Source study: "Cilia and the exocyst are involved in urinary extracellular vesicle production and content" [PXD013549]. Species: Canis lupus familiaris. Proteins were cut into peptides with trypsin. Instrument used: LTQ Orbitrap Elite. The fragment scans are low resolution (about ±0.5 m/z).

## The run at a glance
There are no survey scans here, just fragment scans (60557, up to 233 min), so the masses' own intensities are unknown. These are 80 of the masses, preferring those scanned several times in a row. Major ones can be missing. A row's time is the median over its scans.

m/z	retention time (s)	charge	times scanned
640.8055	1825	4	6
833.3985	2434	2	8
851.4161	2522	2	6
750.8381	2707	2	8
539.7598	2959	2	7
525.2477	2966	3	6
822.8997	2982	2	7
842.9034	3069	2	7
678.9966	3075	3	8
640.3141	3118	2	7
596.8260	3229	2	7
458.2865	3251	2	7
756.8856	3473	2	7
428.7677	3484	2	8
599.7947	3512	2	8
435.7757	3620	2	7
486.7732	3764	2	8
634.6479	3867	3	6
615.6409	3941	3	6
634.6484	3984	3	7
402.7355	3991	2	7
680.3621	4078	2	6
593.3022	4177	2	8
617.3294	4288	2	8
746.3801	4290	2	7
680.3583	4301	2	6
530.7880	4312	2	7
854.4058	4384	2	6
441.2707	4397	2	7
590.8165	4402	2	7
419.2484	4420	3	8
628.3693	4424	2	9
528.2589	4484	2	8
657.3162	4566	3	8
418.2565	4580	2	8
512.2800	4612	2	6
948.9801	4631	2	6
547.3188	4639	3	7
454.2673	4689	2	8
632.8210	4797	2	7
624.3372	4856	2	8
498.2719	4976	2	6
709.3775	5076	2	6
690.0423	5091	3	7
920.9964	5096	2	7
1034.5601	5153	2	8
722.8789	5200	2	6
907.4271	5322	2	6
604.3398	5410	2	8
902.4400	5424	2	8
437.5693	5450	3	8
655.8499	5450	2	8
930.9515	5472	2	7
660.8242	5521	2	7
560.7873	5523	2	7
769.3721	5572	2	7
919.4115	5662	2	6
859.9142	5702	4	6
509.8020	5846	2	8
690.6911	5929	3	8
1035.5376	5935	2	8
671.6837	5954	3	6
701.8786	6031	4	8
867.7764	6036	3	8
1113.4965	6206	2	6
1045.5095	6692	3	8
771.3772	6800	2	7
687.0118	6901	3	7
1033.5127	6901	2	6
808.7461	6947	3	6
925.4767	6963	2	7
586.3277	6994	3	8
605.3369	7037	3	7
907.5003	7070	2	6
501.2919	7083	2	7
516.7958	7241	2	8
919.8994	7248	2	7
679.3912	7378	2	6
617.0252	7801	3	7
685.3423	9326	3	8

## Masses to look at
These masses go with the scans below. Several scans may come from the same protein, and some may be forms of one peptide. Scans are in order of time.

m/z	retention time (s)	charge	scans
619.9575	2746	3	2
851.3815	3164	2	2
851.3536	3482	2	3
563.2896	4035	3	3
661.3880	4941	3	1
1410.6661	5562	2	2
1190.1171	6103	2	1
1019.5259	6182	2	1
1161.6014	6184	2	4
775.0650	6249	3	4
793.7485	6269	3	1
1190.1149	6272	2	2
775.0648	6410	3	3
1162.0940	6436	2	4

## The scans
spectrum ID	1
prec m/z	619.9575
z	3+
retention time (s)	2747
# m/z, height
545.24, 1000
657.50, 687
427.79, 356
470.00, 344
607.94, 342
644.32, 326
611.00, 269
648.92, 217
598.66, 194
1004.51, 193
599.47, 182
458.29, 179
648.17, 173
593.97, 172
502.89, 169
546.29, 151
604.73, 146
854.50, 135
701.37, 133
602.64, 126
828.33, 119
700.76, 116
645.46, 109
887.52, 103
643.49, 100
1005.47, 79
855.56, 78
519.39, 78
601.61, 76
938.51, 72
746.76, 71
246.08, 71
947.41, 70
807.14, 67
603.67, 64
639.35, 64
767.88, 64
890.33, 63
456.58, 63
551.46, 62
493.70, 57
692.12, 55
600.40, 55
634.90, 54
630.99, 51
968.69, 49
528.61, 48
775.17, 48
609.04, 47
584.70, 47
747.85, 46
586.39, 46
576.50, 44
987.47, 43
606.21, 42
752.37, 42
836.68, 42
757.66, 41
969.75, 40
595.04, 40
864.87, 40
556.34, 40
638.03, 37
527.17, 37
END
Leading candidate: RDAC[+57.0215]QGDSGGPLVSPDAR, high
From: Transmembrane protease serine (LOC482176, A0A8P0N5S4)
Ion assignments: y5 = 545.24, b13^2+ = 657.50, y8^2+ = 427.79, b12^2+ = 607.94, y6 = 644.32, b10 = 1004.51, y4 = 458.29, b10^2+ = 502.89, y5 M+1 = 546.29, y8 = 854.50, b14^2+ = 700.76, y6 M+1 = 645.46, b10 M+1 = 1005.47, y8 M+1 = 855.56, y2 = 246.08, b9 = 947.41, b8 = 890.33

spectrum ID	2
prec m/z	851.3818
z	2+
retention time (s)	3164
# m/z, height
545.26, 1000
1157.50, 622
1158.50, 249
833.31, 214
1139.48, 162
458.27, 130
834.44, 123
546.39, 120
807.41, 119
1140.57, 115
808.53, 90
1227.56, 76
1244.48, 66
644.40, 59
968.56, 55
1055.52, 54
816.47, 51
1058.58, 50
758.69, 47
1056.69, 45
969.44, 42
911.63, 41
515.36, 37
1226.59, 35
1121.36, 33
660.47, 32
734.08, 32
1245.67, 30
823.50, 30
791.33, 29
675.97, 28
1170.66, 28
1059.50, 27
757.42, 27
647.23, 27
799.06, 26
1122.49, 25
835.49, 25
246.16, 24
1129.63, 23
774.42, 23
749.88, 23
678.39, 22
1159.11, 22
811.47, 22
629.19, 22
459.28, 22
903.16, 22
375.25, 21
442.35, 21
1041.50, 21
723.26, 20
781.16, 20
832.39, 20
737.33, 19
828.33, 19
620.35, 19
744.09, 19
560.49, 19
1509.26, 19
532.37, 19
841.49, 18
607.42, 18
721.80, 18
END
Against scan 1, the neutral mass is about 156.10 Da lighter. Recurring here: that scan's y2, y4, y5 and y6. Moved by the same mass: that scan's b9 to 791.33 (b8 here).
Leading candidate: DAC[+57.0215]QGDSGGPLVSPDAR, high
From: Transmembrane protease serine (LOC482176, A0A8P0N5S4)
Ion assignments: y5 = 545.26, b12 = 1157.50, b12 M+1 = 1158.50, b12-18 = 1139.48, y4 = 458.27, y5 M+1 = 546.39, b12-18 M+1 = 1140.57, b13 = 1244.48, y6 = 644.40, y10 = 968.56, y11 = 1055.52, b11 = 1058.58, y11 M+1 = 1056.69, y10 M+1 = 969.44, y9 = 911.63, b13-18 = 1226.59, b13 M+1 = 1245.67, b8 = 791.33, y12 = 1170.66, b11 M+1 = 1059.50, y7 = 757.42, b6 = 647.23, y2 = 246.16, y14^2+ = 678.39, b6-18 = 629.19, y4 M+1 = 459.28, b11-17 = 1041.50

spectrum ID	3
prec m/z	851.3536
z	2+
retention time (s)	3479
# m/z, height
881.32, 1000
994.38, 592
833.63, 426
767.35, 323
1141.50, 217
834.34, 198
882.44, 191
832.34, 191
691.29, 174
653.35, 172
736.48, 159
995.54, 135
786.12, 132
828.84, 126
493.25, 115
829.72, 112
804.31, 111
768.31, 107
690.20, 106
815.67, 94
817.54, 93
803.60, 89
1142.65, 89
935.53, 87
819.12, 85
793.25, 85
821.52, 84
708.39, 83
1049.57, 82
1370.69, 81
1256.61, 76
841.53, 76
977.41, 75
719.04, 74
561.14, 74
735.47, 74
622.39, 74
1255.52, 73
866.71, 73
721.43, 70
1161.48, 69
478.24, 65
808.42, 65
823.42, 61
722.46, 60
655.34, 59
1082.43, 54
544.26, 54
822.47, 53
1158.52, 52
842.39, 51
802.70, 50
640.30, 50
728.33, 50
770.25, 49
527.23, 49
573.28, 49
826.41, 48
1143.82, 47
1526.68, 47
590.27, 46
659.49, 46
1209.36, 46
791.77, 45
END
Leading candidate: TETDNFINNC[+57.0215]C[+57.0215]GTR, high
From: Transmembrane protease serine (LOC482176, A0A8P0N5S4)
Ion assignments: y7 = 881.32, y8 = 994.38, y6 = 767.35, y9 = 1141.50, y7 M+1 = 882.44, b6-17 = 691.29, y5 = 653.35, y12^2+ = 736.48, y8 M+1 = 995.54, y4 = 493.25, b7-17 = 804.31, y6 M+1 = 768.31, b6-18 = 690.20, y9 M+1 = 1142.65, b8 = 935.53, b7 = 821.52, b6 = 708.39, b9 = 1049.57, y11 = 1370.69, y8-17 = 977.41, b5 = 561.14, y10 = 1255.52, b5-17 = 544.26, b7 M+1 = 822.47

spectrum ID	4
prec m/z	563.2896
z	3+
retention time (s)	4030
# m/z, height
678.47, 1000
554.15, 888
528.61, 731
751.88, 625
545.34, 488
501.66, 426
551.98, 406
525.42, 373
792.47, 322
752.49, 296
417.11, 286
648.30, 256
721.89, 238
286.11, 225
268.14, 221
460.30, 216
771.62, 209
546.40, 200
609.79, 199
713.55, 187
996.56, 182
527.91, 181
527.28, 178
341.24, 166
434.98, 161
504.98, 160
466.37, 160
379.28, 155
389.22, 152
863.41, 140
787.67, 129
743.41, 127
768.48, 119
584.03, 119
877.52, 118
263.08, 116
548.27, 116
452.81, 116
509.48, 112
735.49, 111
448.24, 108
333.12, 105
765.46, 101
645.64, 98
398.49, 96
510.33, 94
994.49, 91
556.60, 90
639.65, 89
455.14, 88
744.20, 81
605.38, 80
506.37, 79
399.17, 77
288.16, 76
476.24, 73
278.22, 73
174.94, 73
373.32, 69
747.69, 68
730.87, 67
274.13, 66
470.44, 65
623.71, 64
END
Leading candidate: NAFHNSPLREEFVK, high
From: Transmembrane protease serine (LOC482176, A0A8P0N5S4)
Ion assignments: y11^2+ = 678.47, y12^2+ = 751.88, y12^3+ = 501.66, y13^3+ = 525.42, b11^2+ = 648.30, b12^2+ = 721.89, b13^2+ = 771.62, y10^2+ = 609.79, b8-18 = 863.41, y13^2+ = 787.67, b7 = 768.48, b10^2+ = 584.03, y8^2+ = 509.48, b3 = 333.12, b4 = 470.44

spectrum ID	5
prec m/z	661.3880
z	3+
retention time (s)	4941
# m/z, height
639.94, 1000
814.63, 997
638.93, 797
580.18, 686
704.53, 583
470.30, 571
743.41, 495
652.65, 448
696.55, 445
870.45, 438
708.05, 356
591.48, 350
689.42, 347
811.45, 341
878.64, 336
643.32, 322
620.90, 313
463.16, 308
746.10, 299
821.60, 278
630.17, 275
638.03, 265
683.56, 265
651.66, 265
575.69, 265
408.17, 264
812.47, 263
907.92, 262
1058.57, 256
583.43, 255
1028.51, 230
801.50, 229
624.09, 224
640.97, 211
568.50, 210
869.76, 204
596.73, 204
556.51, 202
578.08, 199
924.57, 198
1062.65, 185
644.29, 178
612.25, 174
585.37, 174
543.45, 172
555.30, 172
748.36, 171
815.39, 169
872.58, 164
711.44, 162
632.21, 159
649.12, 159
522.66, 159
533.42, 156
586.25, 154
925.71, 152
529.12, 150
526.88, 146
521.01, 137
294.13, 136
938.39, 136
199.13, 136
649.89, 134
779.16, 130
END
Leading candidate: IIQHVLPEKLQDAVGPPK, high
From: Transmembrane protease serine (LOC482176, A0A8P0N5S4)
Ion assignments: y12^2+ = 639.94, y15^2+ = 814.63, b6 = 704.53, b13^2+ = 743.41, y13^2+ = 696.55, b16^2+ = 870.45, b12^2+ = 708.05, b5 or y11^2+ = 591.48, y8 = 811.45, y16^2+ = 878.64, y9^2+ = 463.16, y14^2+ = 746.10, b15^2+ = 821.60, y7 = 683.56, b9 = 1058.57, b7 = 801.50, y17^3+ = 624.09, y6 = 568.50, y9 = 924.57, y10^2+ = 526.88, b9-18^2+ = 521.01

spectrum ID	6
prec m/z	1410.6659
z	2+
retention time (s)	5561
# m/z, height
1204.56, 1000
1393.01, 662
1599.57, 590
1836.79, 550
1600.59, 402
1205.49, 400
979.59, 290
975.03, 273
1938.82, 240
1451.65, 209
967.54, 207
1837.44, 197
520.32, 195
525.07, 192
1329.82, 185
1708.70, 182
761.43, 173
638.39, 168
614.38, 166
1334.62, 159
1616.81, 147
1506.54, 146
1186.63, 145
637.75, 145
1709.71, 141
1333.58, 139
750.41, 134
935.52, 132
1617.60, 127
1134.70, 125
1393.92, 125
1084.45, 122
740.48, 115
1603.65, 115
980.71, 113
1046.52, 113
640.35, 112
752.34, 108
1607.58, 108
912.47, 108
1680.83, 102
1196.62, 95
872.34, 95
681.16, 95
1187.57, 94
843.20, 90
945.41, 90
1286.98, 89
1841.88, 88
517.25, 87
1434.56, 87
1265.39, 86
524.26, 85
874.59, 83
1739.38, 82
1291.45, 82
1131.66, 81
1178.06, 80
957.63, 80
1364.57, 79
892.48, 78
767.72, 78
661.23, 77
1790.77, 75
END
Leading candidate: QAQVDLIDTQTC[+57.0215]NEPQSYN[+0.9840]GAITPR, fairly high
From: Transmembrane protease serine (LOC482176, A0A8P0N5S4)
Ion assignments: y11 = 1204.56, y16 = 1836.79, y11 M+1 = 1205.49, y9 = 979.59, b9-17 = 967.54, y15 = 1708.70, b6-17 = 638.39, y6 = 614.38, b14 = 1616.81, y11-18 = 1186.63, y15 M+1 = 1709.71, y12 = 1333.58, b7-18 = 750.41, a7 = 740.48, y9 M+1 = 980.71, y14 = 1607.58, b11-17 = 1196.62, b16 = 1841.88, b5-18 = 524.26, y8 = 892.48

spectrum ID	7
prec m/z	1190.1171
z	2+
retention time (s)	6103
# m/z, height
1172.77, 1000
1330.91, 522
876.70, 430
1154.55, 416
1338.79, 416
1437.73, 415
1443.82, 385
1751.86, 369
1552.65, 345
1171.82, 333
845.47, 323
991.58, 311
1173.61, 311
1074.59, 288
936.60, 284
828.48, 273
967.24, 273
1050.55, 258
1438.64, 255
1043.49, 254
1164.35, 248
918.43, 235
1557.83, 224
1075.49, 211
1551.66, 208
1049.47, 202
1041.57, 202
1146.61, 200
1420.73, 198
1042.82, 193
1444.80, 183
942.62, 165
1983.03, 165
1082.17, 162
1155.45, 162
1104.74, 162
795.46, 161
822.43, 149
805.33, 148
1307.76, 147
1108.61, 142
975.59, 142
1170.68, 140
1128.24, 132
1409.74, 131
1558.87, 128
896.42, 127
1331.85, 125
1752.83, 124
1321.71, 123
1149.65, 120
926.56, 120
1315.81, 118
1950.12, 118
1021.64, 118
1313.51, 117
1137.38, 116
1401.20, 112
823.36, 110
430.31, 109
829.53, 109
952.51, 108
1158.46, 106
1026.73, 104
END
Leading candidate: NGLLTEH[+57.0215]NIC[+57.0215]EVNGQNVIGLK, fairly high
From: Syndecan binding protein (LOC119877302, A0A8C0NXG4)
Ion assignments: y12 = 1330.91, y15^2+ = 876.70, b11 = 1338.79, b12 = 1437.73, y13 = 1443.82, y15 = 1751.86, y17^2+ = 991.58, b8 = 936.60, y8 = 828.48, b12 M+1 = 1438.64, b8-18 = 918.43, y14 = 1557.83, b13 = 1551.66, b9 = 1049.47, y10 = 1041.57, b12-17 = 1420.73, y13 M+1 = 1444.80, y9 = 942.62, y19^2+ = 1104.74, b7 = 822.43, b7-17 = 805.33, b17^2+ = 975.59, y11 = 1170.68, a12 = 1409.74, y14 M+1 = 1558.87, y12 M+1 = 1331.85, y15 M+1 = 1752.83, b11-17 = 1321.71, b17 = 1950.12, a9 = 1021.64, y4 = 430.31, y8 M+1 = 829.53

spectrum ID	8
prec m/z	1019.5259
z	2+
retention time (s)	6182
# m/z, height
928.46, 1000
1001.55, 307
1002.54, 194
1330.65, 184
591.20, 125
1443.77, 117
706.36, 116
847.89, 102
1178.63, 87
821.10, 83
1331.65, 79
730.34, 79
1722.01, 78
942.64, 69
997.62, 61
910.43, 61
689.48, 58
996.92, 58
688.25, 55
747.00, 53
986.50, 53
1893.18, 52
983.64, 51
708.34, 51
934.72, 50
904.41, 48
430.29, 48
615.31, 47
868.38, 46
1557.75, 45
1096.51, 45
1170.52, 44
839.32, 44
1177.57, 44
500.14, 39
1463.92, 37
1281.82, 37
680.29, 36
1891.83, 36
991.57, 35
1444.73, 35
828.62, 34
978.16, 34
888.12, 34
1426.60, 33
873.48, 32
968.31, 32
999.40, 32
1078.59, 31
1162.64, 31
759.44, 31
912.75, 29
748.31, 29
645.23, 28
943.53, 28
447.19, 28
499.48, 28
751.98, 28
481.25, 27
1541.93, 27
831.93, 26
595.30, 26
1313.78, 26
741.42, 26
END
Compared with scan 7, this peptide measures about 341.18 Da lighter. Recurring here: that scan's y4, y8, y9, y12, y13 and y14. Moved by the same mass: scan 7's b7 to 481.25 (b4 here), b8 to 595.30 (b5 here), b9 to 708.34 (b6 here), b11 to 997.62 (b8 here), b12 to 1096.51 (b9 here).
Leading candidate: LTEHNIC[+57.0215]EVNGQNVIGLK, high
From: Syndecan binding protein (LOC119877302, A0A8C0NXG4)
Ion assignments: y12 = 1330.65, y13 = 1443.77, y15^2+ = 847.89, y12 M+1 = 1331.65, b15 = 1722.01, y9 = 942.64, b8 = 997.62, b6 = 708.34, y4 = 430.29, b7 = 868.38, y14 = 1557.75, b9 = 1096.51, a6 = 680.29, b17 = 1891.83, y13 M+1 = 1444.73, y8 = 828.62, b9-18 = 1078.59, y16^2+ = 912.75, y9 M+1 = 943.53, b4 = 481.25, b5 = 595.30, y12-17 = 1313.78

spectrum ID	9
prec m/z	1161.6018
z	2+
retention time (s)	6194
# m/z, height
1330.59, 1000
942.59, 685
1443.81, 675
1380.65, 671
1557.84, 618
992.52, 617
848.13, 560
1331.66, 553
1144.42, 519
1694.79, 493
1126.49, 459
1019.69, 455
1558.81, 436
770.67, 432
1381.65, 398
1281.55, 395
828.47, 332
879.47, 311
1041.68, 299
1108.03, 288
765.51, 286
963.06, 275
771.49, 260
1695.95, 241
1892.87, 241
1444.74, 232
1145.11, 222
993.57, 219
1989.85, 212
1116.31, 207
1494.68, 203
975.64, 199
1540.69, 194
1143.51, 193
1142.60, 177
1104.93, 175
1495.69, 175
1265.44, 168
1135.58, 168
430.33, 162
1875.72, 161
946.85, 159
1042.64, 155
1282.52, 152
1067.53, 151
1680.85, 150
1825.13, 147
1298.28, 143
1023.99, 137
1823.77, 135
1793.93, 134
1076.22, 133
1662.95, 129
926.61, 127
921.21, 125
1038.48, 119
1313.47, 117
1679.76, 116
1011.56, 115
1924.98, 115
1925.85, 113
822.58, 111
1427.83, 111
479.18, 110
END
Relative to scan 7, the neutral mass is about 57.03 Da lighter. The peaks in common include that scan's y4, y8, y9, y10, y12, y13 and y14. Moved by the same mass: that scan's b7 to 765.51, b8 to 879.47, b9 to 992.52, b11 to 1281.55, b12 to 1380.65.
Leading candidate: NGLLTEHNIC[+57.0215]EVNGQNVIGLK, high
From: Syndecan binding protein (LOC119877302, A0A8C0NXG4)
Ion assignments: y12 = 1330.59, y9 = 942.59, y13 = 1443.81, b12 = 1380.65, y14 = 1557.84, b9 = 992.52, y15^2+ = 848.13, y12 M+1 = 1331.66, y15 = 1694.79, y18^2+ = 1019.69, y14 M+1 = 1558.81, b12 M+1 = 1381.65, b11 = 1281.55, y8 = 828.47, b8 = 879.47, y10 = 1041.68, b7 = 765.51, y17^2+ = 963.06, y7 = 771.49, y15 M+1 = 1695.95, b17 = 1892.87, y13 M+1 = 1444.74, b9 M+1 = 993.57, b13 = 1494.68, b9-17 = 975.64, y14-17 = 1540.69, y20^2+ = 1104.93, b13 M+1 = 1495.69, b10-17 = 1135.58, y4 = 430.33, y10 M+1 = 1042.64, b11 M+1 = 1282.52, b15 M+1 = 1680.85, y16 = 1823.77, b16 = 1793.93, y19^2+ = 1076.22, b15 = 1679.76, y17 = 1924.98, y17 M+1 = 1925.85

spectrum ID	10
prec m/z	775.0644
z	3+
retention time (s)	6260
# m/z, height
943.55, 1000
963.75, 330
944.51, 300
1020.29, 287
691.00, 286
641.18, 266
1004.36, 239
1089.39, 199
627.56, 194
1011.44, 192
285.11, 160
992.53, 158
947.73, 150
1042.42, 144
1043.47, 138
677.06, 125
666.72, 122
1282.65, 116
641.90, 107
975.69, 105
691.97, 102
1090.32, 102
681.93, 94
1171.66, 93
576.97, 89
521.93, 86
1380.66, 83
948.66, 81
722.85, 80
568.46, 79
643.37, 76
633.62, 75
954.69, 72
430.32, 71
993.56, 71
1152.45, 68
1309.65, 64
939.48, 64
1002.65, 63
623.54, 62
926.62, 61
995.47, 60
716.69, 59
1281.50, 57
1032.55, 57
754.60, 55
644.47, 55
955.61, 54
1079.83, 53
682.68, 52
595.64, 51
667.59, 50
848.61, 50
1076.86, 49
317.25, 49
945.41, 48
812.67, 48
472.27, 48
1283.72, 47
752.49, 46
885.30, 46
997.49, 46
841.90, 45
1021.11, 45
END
Compared with scan 9, the neutral mass is about 0.98 Da heavier. Shared peaks include scan 9's b9, b11, b12, y4 and y15^2+.
Leading candidate: NGLLTEHNIC[+57.0215]EVN[+0.9840]GQNVIGLK, medium; NGLLTEHNIC[+57.0215]EVNGQN[+0.9840]VIGLK, very low; NGLLTEHNIC[+57.0215]EVNGQ[+0.9840]NVIGLK, very low
From: Syndecan binding protein (LOC119877302, A0A8C0NXG4)
Ion assignments under the best match: y9 = 943.55, y17^2+ = 963.75, y9 M+1 = 944.51, y18^2+ = 1020.29, b12^2+ = 691.00, b11^2+ = 641.18, b18^2+ = 1004.36, b20^2+ = 1089.39, b3 = 285.11, b9 = 992.53, b17^2+ = 947.73, y12^2+ = 666.72, b12-18^2+ = 681.93, y11 = 1171.66, b10^2+ = 576.97, y10^2+ = 521.93, b12 = 1380.66, y13^2+ = 722.85, y6 = 643.37, y4 = 430.32, b9 M+1 = 993.56, b10 = 1152.45, b11 = 1281.50, b19^2+ = 1032.55, y15^2+ = 848.61, y19^2+ = 1076.86, y3 = 317.25, y9^2+ = 472.27

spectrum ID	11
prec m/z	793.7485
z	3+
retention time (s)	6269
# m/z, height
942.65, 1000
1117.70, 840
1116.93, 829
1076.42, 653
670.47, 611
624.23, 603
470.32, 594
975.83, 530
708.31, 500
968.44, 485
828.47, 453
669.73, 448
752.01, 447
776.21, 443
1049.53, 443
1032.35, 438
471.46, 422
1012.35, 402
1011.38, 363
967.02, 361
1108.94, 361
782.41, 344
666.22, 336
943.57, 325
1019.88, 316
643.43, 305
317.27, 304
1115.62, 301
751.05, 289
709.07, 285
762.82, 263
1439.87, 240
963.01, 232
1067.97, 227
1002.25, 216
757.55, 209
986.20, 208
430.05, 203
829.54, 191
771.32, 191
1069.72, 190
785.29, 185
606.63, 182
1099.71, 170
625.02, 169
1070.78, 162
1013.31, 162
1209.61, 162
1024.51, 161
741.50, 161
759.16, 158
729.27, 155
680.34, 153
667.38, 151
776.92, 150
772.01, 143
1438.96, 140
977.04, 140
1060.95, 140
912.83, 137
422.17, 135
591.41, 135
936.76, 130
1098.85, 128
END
Leading candidate: [+57.0215]-NGLLTEHNIC[+57.0215]EVNGQNVIGLK, very low
From: Syndecan binding protein (LOC119877302, A0A8C0NXG4), if the peptide is right
Ion assignments: y9 = 942.65, b20^2+ = 1116.93, y19^2+ = 1076.42, b17^2+ = 975.83, y8 = 828.47, b11^2+ = 669.73, b13^2+ = 776.21, b9 = 1049.53, b18^2+ = 1032.35, y12^2+ = 666.22, y9 M+1 = 943.57, y18^2+ = 1019.88, y6 = 643.43, y3 = 317.27, y17^2+ = 963.01, y8 M+1 = 829.54, y7 = 771.32, b10 = 1209.61, y18^3+ = 680.34, b19^2+ = 1060.95, y16^2+ = 912.83

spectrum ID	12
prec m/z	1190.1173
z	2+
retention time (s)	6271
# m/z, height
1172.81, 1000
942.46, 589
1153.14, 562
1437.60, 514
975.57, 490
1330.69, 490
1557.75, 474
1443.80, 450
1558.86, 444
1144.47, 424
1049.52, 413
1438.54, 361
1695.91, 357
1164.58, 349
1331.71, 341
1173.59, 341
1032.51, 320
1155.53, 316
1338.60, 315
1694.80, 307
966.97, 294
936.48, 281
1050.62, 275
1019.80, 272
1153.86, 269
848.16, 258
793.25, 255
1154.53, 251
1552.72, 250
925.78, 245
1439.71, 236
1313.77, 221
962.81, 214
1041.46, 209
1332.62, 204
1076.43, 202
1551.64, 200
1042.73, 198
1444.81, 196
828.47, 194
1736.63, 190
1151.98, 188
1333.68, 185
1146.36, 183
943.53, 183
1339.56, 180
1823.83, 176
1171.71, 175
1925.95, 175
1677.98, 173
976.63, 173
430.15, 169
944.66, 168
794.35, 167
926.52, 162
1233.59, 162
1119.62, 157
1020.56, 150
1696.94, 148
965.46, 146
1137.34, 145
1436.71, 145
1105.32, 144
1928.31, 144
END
Leading candidate: [+57.0215]-NGLLTEHNIC[+57.0215]EVNGQNVIGLK, low
From: Syndecan binding protein (LOC119877302, A0A8C0NXG4), if the peptide is right
Ion assignments: y9 = 942.46, b12 = 1437.60, b17^2+ = 975.57, y12 = 1330.69, y14 = 1557.75, y13 = 1443.80, y14 M+1 = 1558.86, b9 = 1049.52, b12 M+1 = 1438.54, y15 M+1 = 1695.91, y12 M+1 = 1331.71, b9-17 = 1032.51, b11 = 1338.60, y15 = 1694.80, b8 = 936.48, b9 M+1 = 1050.62, y18^2+ = 1019.80, y15^2+ = 848.16, y10 = 1041.46, b13 = 1551.64, y13 M+1 = 1444.81, y8 = 828.47, b15 = 1736.63, y9 M+1 = 943.53, b11 M+1 = 1339.56, y16 = 1823.83, y4 = 430.15

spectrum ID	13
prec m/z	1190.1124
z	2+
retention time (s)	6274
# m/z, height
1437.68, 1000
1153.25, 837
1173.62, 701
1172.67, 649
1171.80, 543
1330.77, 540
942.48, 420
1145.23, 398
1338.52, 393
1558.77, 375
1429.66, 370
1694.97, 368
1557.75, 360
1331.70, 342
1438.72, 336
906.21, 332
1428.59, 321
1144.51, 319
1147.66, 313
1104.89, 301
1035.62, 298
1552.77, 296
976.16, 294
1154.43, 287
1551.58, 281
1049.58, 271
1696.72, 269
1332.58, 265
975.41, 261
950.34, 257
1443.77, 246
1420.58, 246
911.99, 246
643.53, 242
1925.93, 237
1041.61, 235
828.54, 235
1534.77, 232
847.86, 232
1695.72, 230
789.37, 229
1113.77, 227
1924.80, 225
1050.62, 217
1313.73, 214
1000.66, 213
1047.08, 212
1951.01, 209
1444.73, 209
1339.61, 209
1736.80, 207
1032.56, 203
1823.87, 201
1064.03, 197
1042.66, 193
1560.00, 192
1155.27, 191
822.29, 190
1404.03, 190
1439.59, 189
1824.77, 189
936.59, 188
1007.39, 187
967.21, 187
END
Leading candidate: [+57.0215]-NGLLTEHNIC[+57.0215]EVNGQNVIGLK, low
From: Syndecan binding protein (LOC119877302, A0A8C0NXG4), if the peptide is right
Ion assignments: b12 = 1437.68, y12 = 1330.77, y9 = 942.48, b11 = 1338.52, y14 M+1 = 1558.77, y15 = 1694.97, y14 = 1557.75, y12 M+1 = 1331.70, b12 M+1 = 1438.72, y20^2+ = 1104.89, b13 M+1 = 1552.77, b13 = 1551.58, b9 = 1049.58, b17^2+ = 975.41, y13 = 1443.77, b12-17 = 1420.58, y17 M+1 = 1925.93, y10 = 1041.61, y8 = 828.54, y15^2+ = 847.86, y17 = 1924.80, b9 M+1 = 1050.62, y13 M+1 = 1444.73, b11 M+1 = 1339.61, b15 = 1736.80, b9-17 = 1032.56, y16 = 1823.87, y10 M+1 = 1042.66, b7 = 822.29, y16 M+1 = 1824.77

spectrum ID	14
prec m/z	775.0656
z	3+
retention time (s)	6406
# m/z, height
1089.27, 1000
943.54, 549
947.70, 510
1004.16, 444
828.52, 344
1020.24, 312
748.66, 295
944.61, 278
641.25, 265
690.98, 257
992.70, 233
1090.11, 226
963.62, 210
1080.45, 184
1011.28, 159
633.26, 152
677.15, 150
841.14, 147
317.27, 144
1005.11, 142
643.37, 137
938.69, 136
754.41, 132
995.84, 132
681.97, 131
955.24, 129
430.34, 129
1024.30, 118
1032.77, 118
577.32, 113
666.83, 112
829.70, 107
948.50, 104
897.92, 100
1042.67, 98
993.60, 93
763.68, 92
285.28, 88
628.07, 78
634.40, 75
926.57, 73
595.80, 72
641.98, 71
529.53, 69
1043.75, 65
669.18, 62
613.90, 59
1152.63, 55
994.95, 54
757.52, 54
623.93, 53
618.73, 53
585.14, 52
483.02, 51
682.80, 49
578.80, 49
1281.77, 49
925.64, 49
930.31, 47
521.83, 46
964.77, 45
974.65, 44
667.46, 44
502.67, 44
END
Against scan 7, this peptide measures about 56.04 Da lighter. Shared peaks include that scan's y4 and y8. Shifted by that mass, divided by the ion's charge: that scan's b17^2+ to 947.70, y17^2+ to 963.62.
Leading candidate: NGLLTEHNIC[+57.0215]EVN[+0.9840]GQNVIGLK, high
From: Syndecan binding protein (LOC119877302, A0A8C0NXG4)
Ion assignments: b20^2+ = 1089.27, y9 = 943.54, b17^2+ = 947.70, b18^2+ = 1004.16, y8 = 828.52, y18^2+ = 1020.24, b13^2+ = 748.66, y9 M+1 = 944.61, b11^2+ = 641.25, b12^2+ = 690.98, y17^2+ = 963.62, y18-18^2+ = 1011.28, b15^2+ = 841.14, y3 = 317.27, y6 = 643.37, b17-18^2+ = 938.69, y7-17 = 754.41, b12-18^2+ = 681.97, y4 = 430.34, b19^2+ = 1032.77, y12^2+ = 666.83, y8 M+1 = 829.70, b16^2+ = 897.92, y10 = 1042.67, b3 = 285.28, y9-17 = 926.57, y5 = 529.53, y10 M+1 = 1043.75, b10 = 1152.63, b18-18^2+ = 994.95, y10^2+ = 521.83

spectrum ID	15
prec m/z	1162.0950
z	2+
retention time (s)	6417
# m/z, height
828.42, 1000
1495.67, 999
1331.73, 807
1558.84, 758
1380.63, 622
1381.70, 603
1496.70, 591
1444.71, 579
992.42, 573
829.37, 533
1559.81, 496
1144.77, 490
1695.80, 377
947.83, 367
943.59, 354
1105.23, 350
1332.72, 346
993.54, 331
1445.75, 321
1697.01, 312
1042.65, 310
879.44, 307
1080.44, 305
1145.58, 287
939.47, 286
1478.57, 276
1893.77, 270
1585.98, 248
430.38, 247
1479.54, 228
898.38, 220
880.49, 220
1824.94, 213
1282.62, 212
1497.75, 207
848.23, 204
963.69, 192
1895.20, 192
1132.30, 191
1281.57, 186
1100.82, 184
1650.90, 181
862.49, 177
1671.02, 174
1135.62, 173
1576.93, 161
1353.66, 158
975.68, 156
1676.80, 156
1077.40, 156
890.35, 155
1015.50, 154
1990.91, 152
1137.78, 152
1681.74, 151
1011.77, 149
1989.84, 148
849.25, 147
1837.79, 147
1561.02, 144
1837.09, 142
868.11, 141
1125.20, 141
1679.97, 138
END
Same neutral mass as scan 14, in a different charge state and at about the same time. The peaks in common include scan 14's y4, y8, y9, y10 and y17^2+.
Leading candidate: NGLLTEHNIC[+57.0215]EVN[+0.9840]GQNVIGLK, high
From: Syndecan binding protein (LOC119877302, A0A8C0NXG4)
Ion assignments: y8 = 828.42, b13 = 1495.67, y12 = 1331.73, y14 = 1558.84, b12 = 1380.63, b12 M+1 = 1381.70, b13 M+1 = 1496.70, y13 = 1444.71, b9 = 992.42, y8 M+1 = 829.37, y14 M+1 = 1559.81, y15 = 1695.80, y9 = 943.59, y20^2+ = 1105.23, y12 M+1 = 1332.72, b9 M+1 = 993.54, y13 M+1 = 1445.75, y10 = 1042.65, b8 = 879.44, b13-17 = 1478.57, b17 = 1893.77, y4 = 430.38, b13-17 M+1 = 1479.54, b8 M+1 = 880.49, y16 = 1824.94, y17^2+ = 963.69, b11 = 1281.57, b8-17 = 862.49, b10-17 = 1135.62, b18-17 M+1 = 1990.91, b18-17 = 1989.84

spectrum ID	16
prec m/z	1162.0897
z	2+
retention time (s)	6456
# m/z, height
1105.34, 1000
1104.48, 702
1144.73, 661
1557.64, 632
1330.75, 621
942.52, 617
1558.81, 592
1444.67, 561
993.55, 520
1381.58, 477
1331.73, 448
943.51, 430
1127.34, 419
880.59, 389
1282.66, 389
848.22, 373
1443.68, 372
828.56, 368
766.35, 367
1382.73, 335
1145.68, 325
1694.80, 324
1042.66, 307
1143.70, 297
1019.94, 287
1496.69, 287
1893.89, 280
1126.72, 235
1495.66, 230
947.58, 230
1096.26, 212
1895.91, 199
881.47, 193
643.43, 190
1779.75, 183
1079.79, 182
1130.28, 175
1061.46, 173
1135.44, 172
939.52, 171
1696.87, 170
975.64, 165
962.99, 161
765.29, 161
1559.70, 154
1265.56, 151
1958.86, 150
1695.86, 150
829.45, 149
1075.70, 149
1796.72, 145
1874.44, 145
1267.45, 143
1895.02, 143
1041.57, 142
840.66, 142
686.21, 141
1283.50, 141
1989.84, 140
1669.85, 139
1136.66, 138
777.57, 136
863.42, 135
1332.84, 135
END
Same neutral mass as scan 14, at another charge. A modification may sit on another residue here, which would move the fragments between the two sites. Shared peaks include scan 14's b17^2+, y6 and y8.
Leading candidate: N[+0.9840]GLLTEHNIC[+57.0215]EVNGQNVIGLK, fairly high
From: Syndecan binding protein (LOC119877302, A0A8C0NXG4)
Ion assignments: y20^2+ = 1104.48, y14 = 1557.64, y12 = 1330.75, y9 = 942.52, y14 M+1 = 1558.81, b9 = 993.55, b12 = 1381.58, y12 M+1 = 1331.73, y9 M+1 = 943.51, b8 = 880.59, b11 = 1282.66, y15^2+ = 848.22, y13 = 1443.68, y8 = 828.56, b7 = 766.35, b12 M+1 = 1382.73, y15 = 1694.80, b17 = 1893.89, b13 = 1495.66, b17^2+ = 947.58, b8 M+1 = 881.47, y6 = 643.43, b10-18 = 1135.44, b9-18 = 975.64, y17^2+ = 962.99, b11-17 = 1265.56, y15 M+1 = 1695.86, y8 M+1 = 829.45, b17 M+1 = 1895.02, y10 = 1041.57, b11 M+1 = 1283.50, b18-17 = 1989.84, b8-17 = 863.42

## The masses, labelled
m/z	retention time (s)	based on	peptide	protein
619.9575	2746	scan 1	RDAC[+57.0215]QGDSGGPLVSPDAR	Transmembrane protease serine (A0A8P0N5S4)
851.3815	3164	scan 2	DAC[+57.0215]QGDSGGPLVSPDAR	Transmembrane protease serine (A0A8P0N5S4)
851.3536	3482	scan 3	TETDNFINNC[+57.0215]C[+57.0215]GTR	Transmembrane protease serine (A0A8P0N5S4)
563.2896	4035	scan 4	NAFHNSPLREEFVK	Transmembrane protease serine (A0A8P0N5S4)
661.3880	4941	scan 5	IIQHVLPEKLQDAVGPPK	Transmembrane protease serine (A0A8P0N5S4)
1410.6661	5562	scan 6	QAQVDLIDTQTC[+57.0215]NEPQSYN[+0.9840]GAITPR	Transmembrane protease serine (A0A8P0N5S4)
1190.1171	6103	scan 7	NGLLTEH[+57.0215]NIC[+57.0215]EVNGQNVIGLK	Syndecan binding protein (A0A8C0NXG4)
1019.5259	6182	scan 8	LTEHNIC[+57.0215]EVNGQNVIGLK	Syndecan binding protein (A0A8C0NXG4)
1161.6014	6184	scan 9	NGLLTEHNIC[+57.0215]EVNGQNVIGLK	Syndecan binding protein (A0A8C0NXG4)
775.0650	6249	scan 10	NGLLTEHNIC[+57.0215]EVN[+0.9840]GQNVIGLK (site uncertain)	Syndecan binding protein (A0A8C0NXG4)
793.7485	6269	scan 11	[+57.0215]-NGLLTEHNIC[+57.0215]EVNGQNVIGLK (only a guess)	Syndecan binding protein (A0A8C0NXG4), if the peptide is right
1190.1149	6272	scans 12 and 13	[+57.0215]-NGLLTEHNIC[+57.0215]EVNGQNVIGLK (only a guess)	Syndecan binding protein (A0A8C0NXG4), if the peptide is right
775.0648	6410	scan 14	NGLLTEHNIC[+57.0215]EVN[+0.9840]GQNVIGLK	Syndecan binding protein (A0A8C0NXG4)
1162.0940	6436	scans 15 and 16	NGLLTEHNIC[+57.0215]EVN[+0.9840]GQNVIGLK	Syndecan binding protein (A0A8C0NXG4)

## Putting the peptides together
- Scans 1, 2, 3, 4, 5 and 6: 6 peptides of Transmembrane protease serine (LOC482176, A0A8P0N5S4). These scans cover residues 88-101, 136-153, 167-180, 330-354 and 365-382 of its 431 residues.
- Scans 7, 8, 9, 10, 14, 15 and 16: 2 peptides of Syndecan binding protein (LOC119877302, A0A8C0NXG4). These scans cover residues 230-250 of its 298 residues. Scans 11, 12 and 13 may belong here too.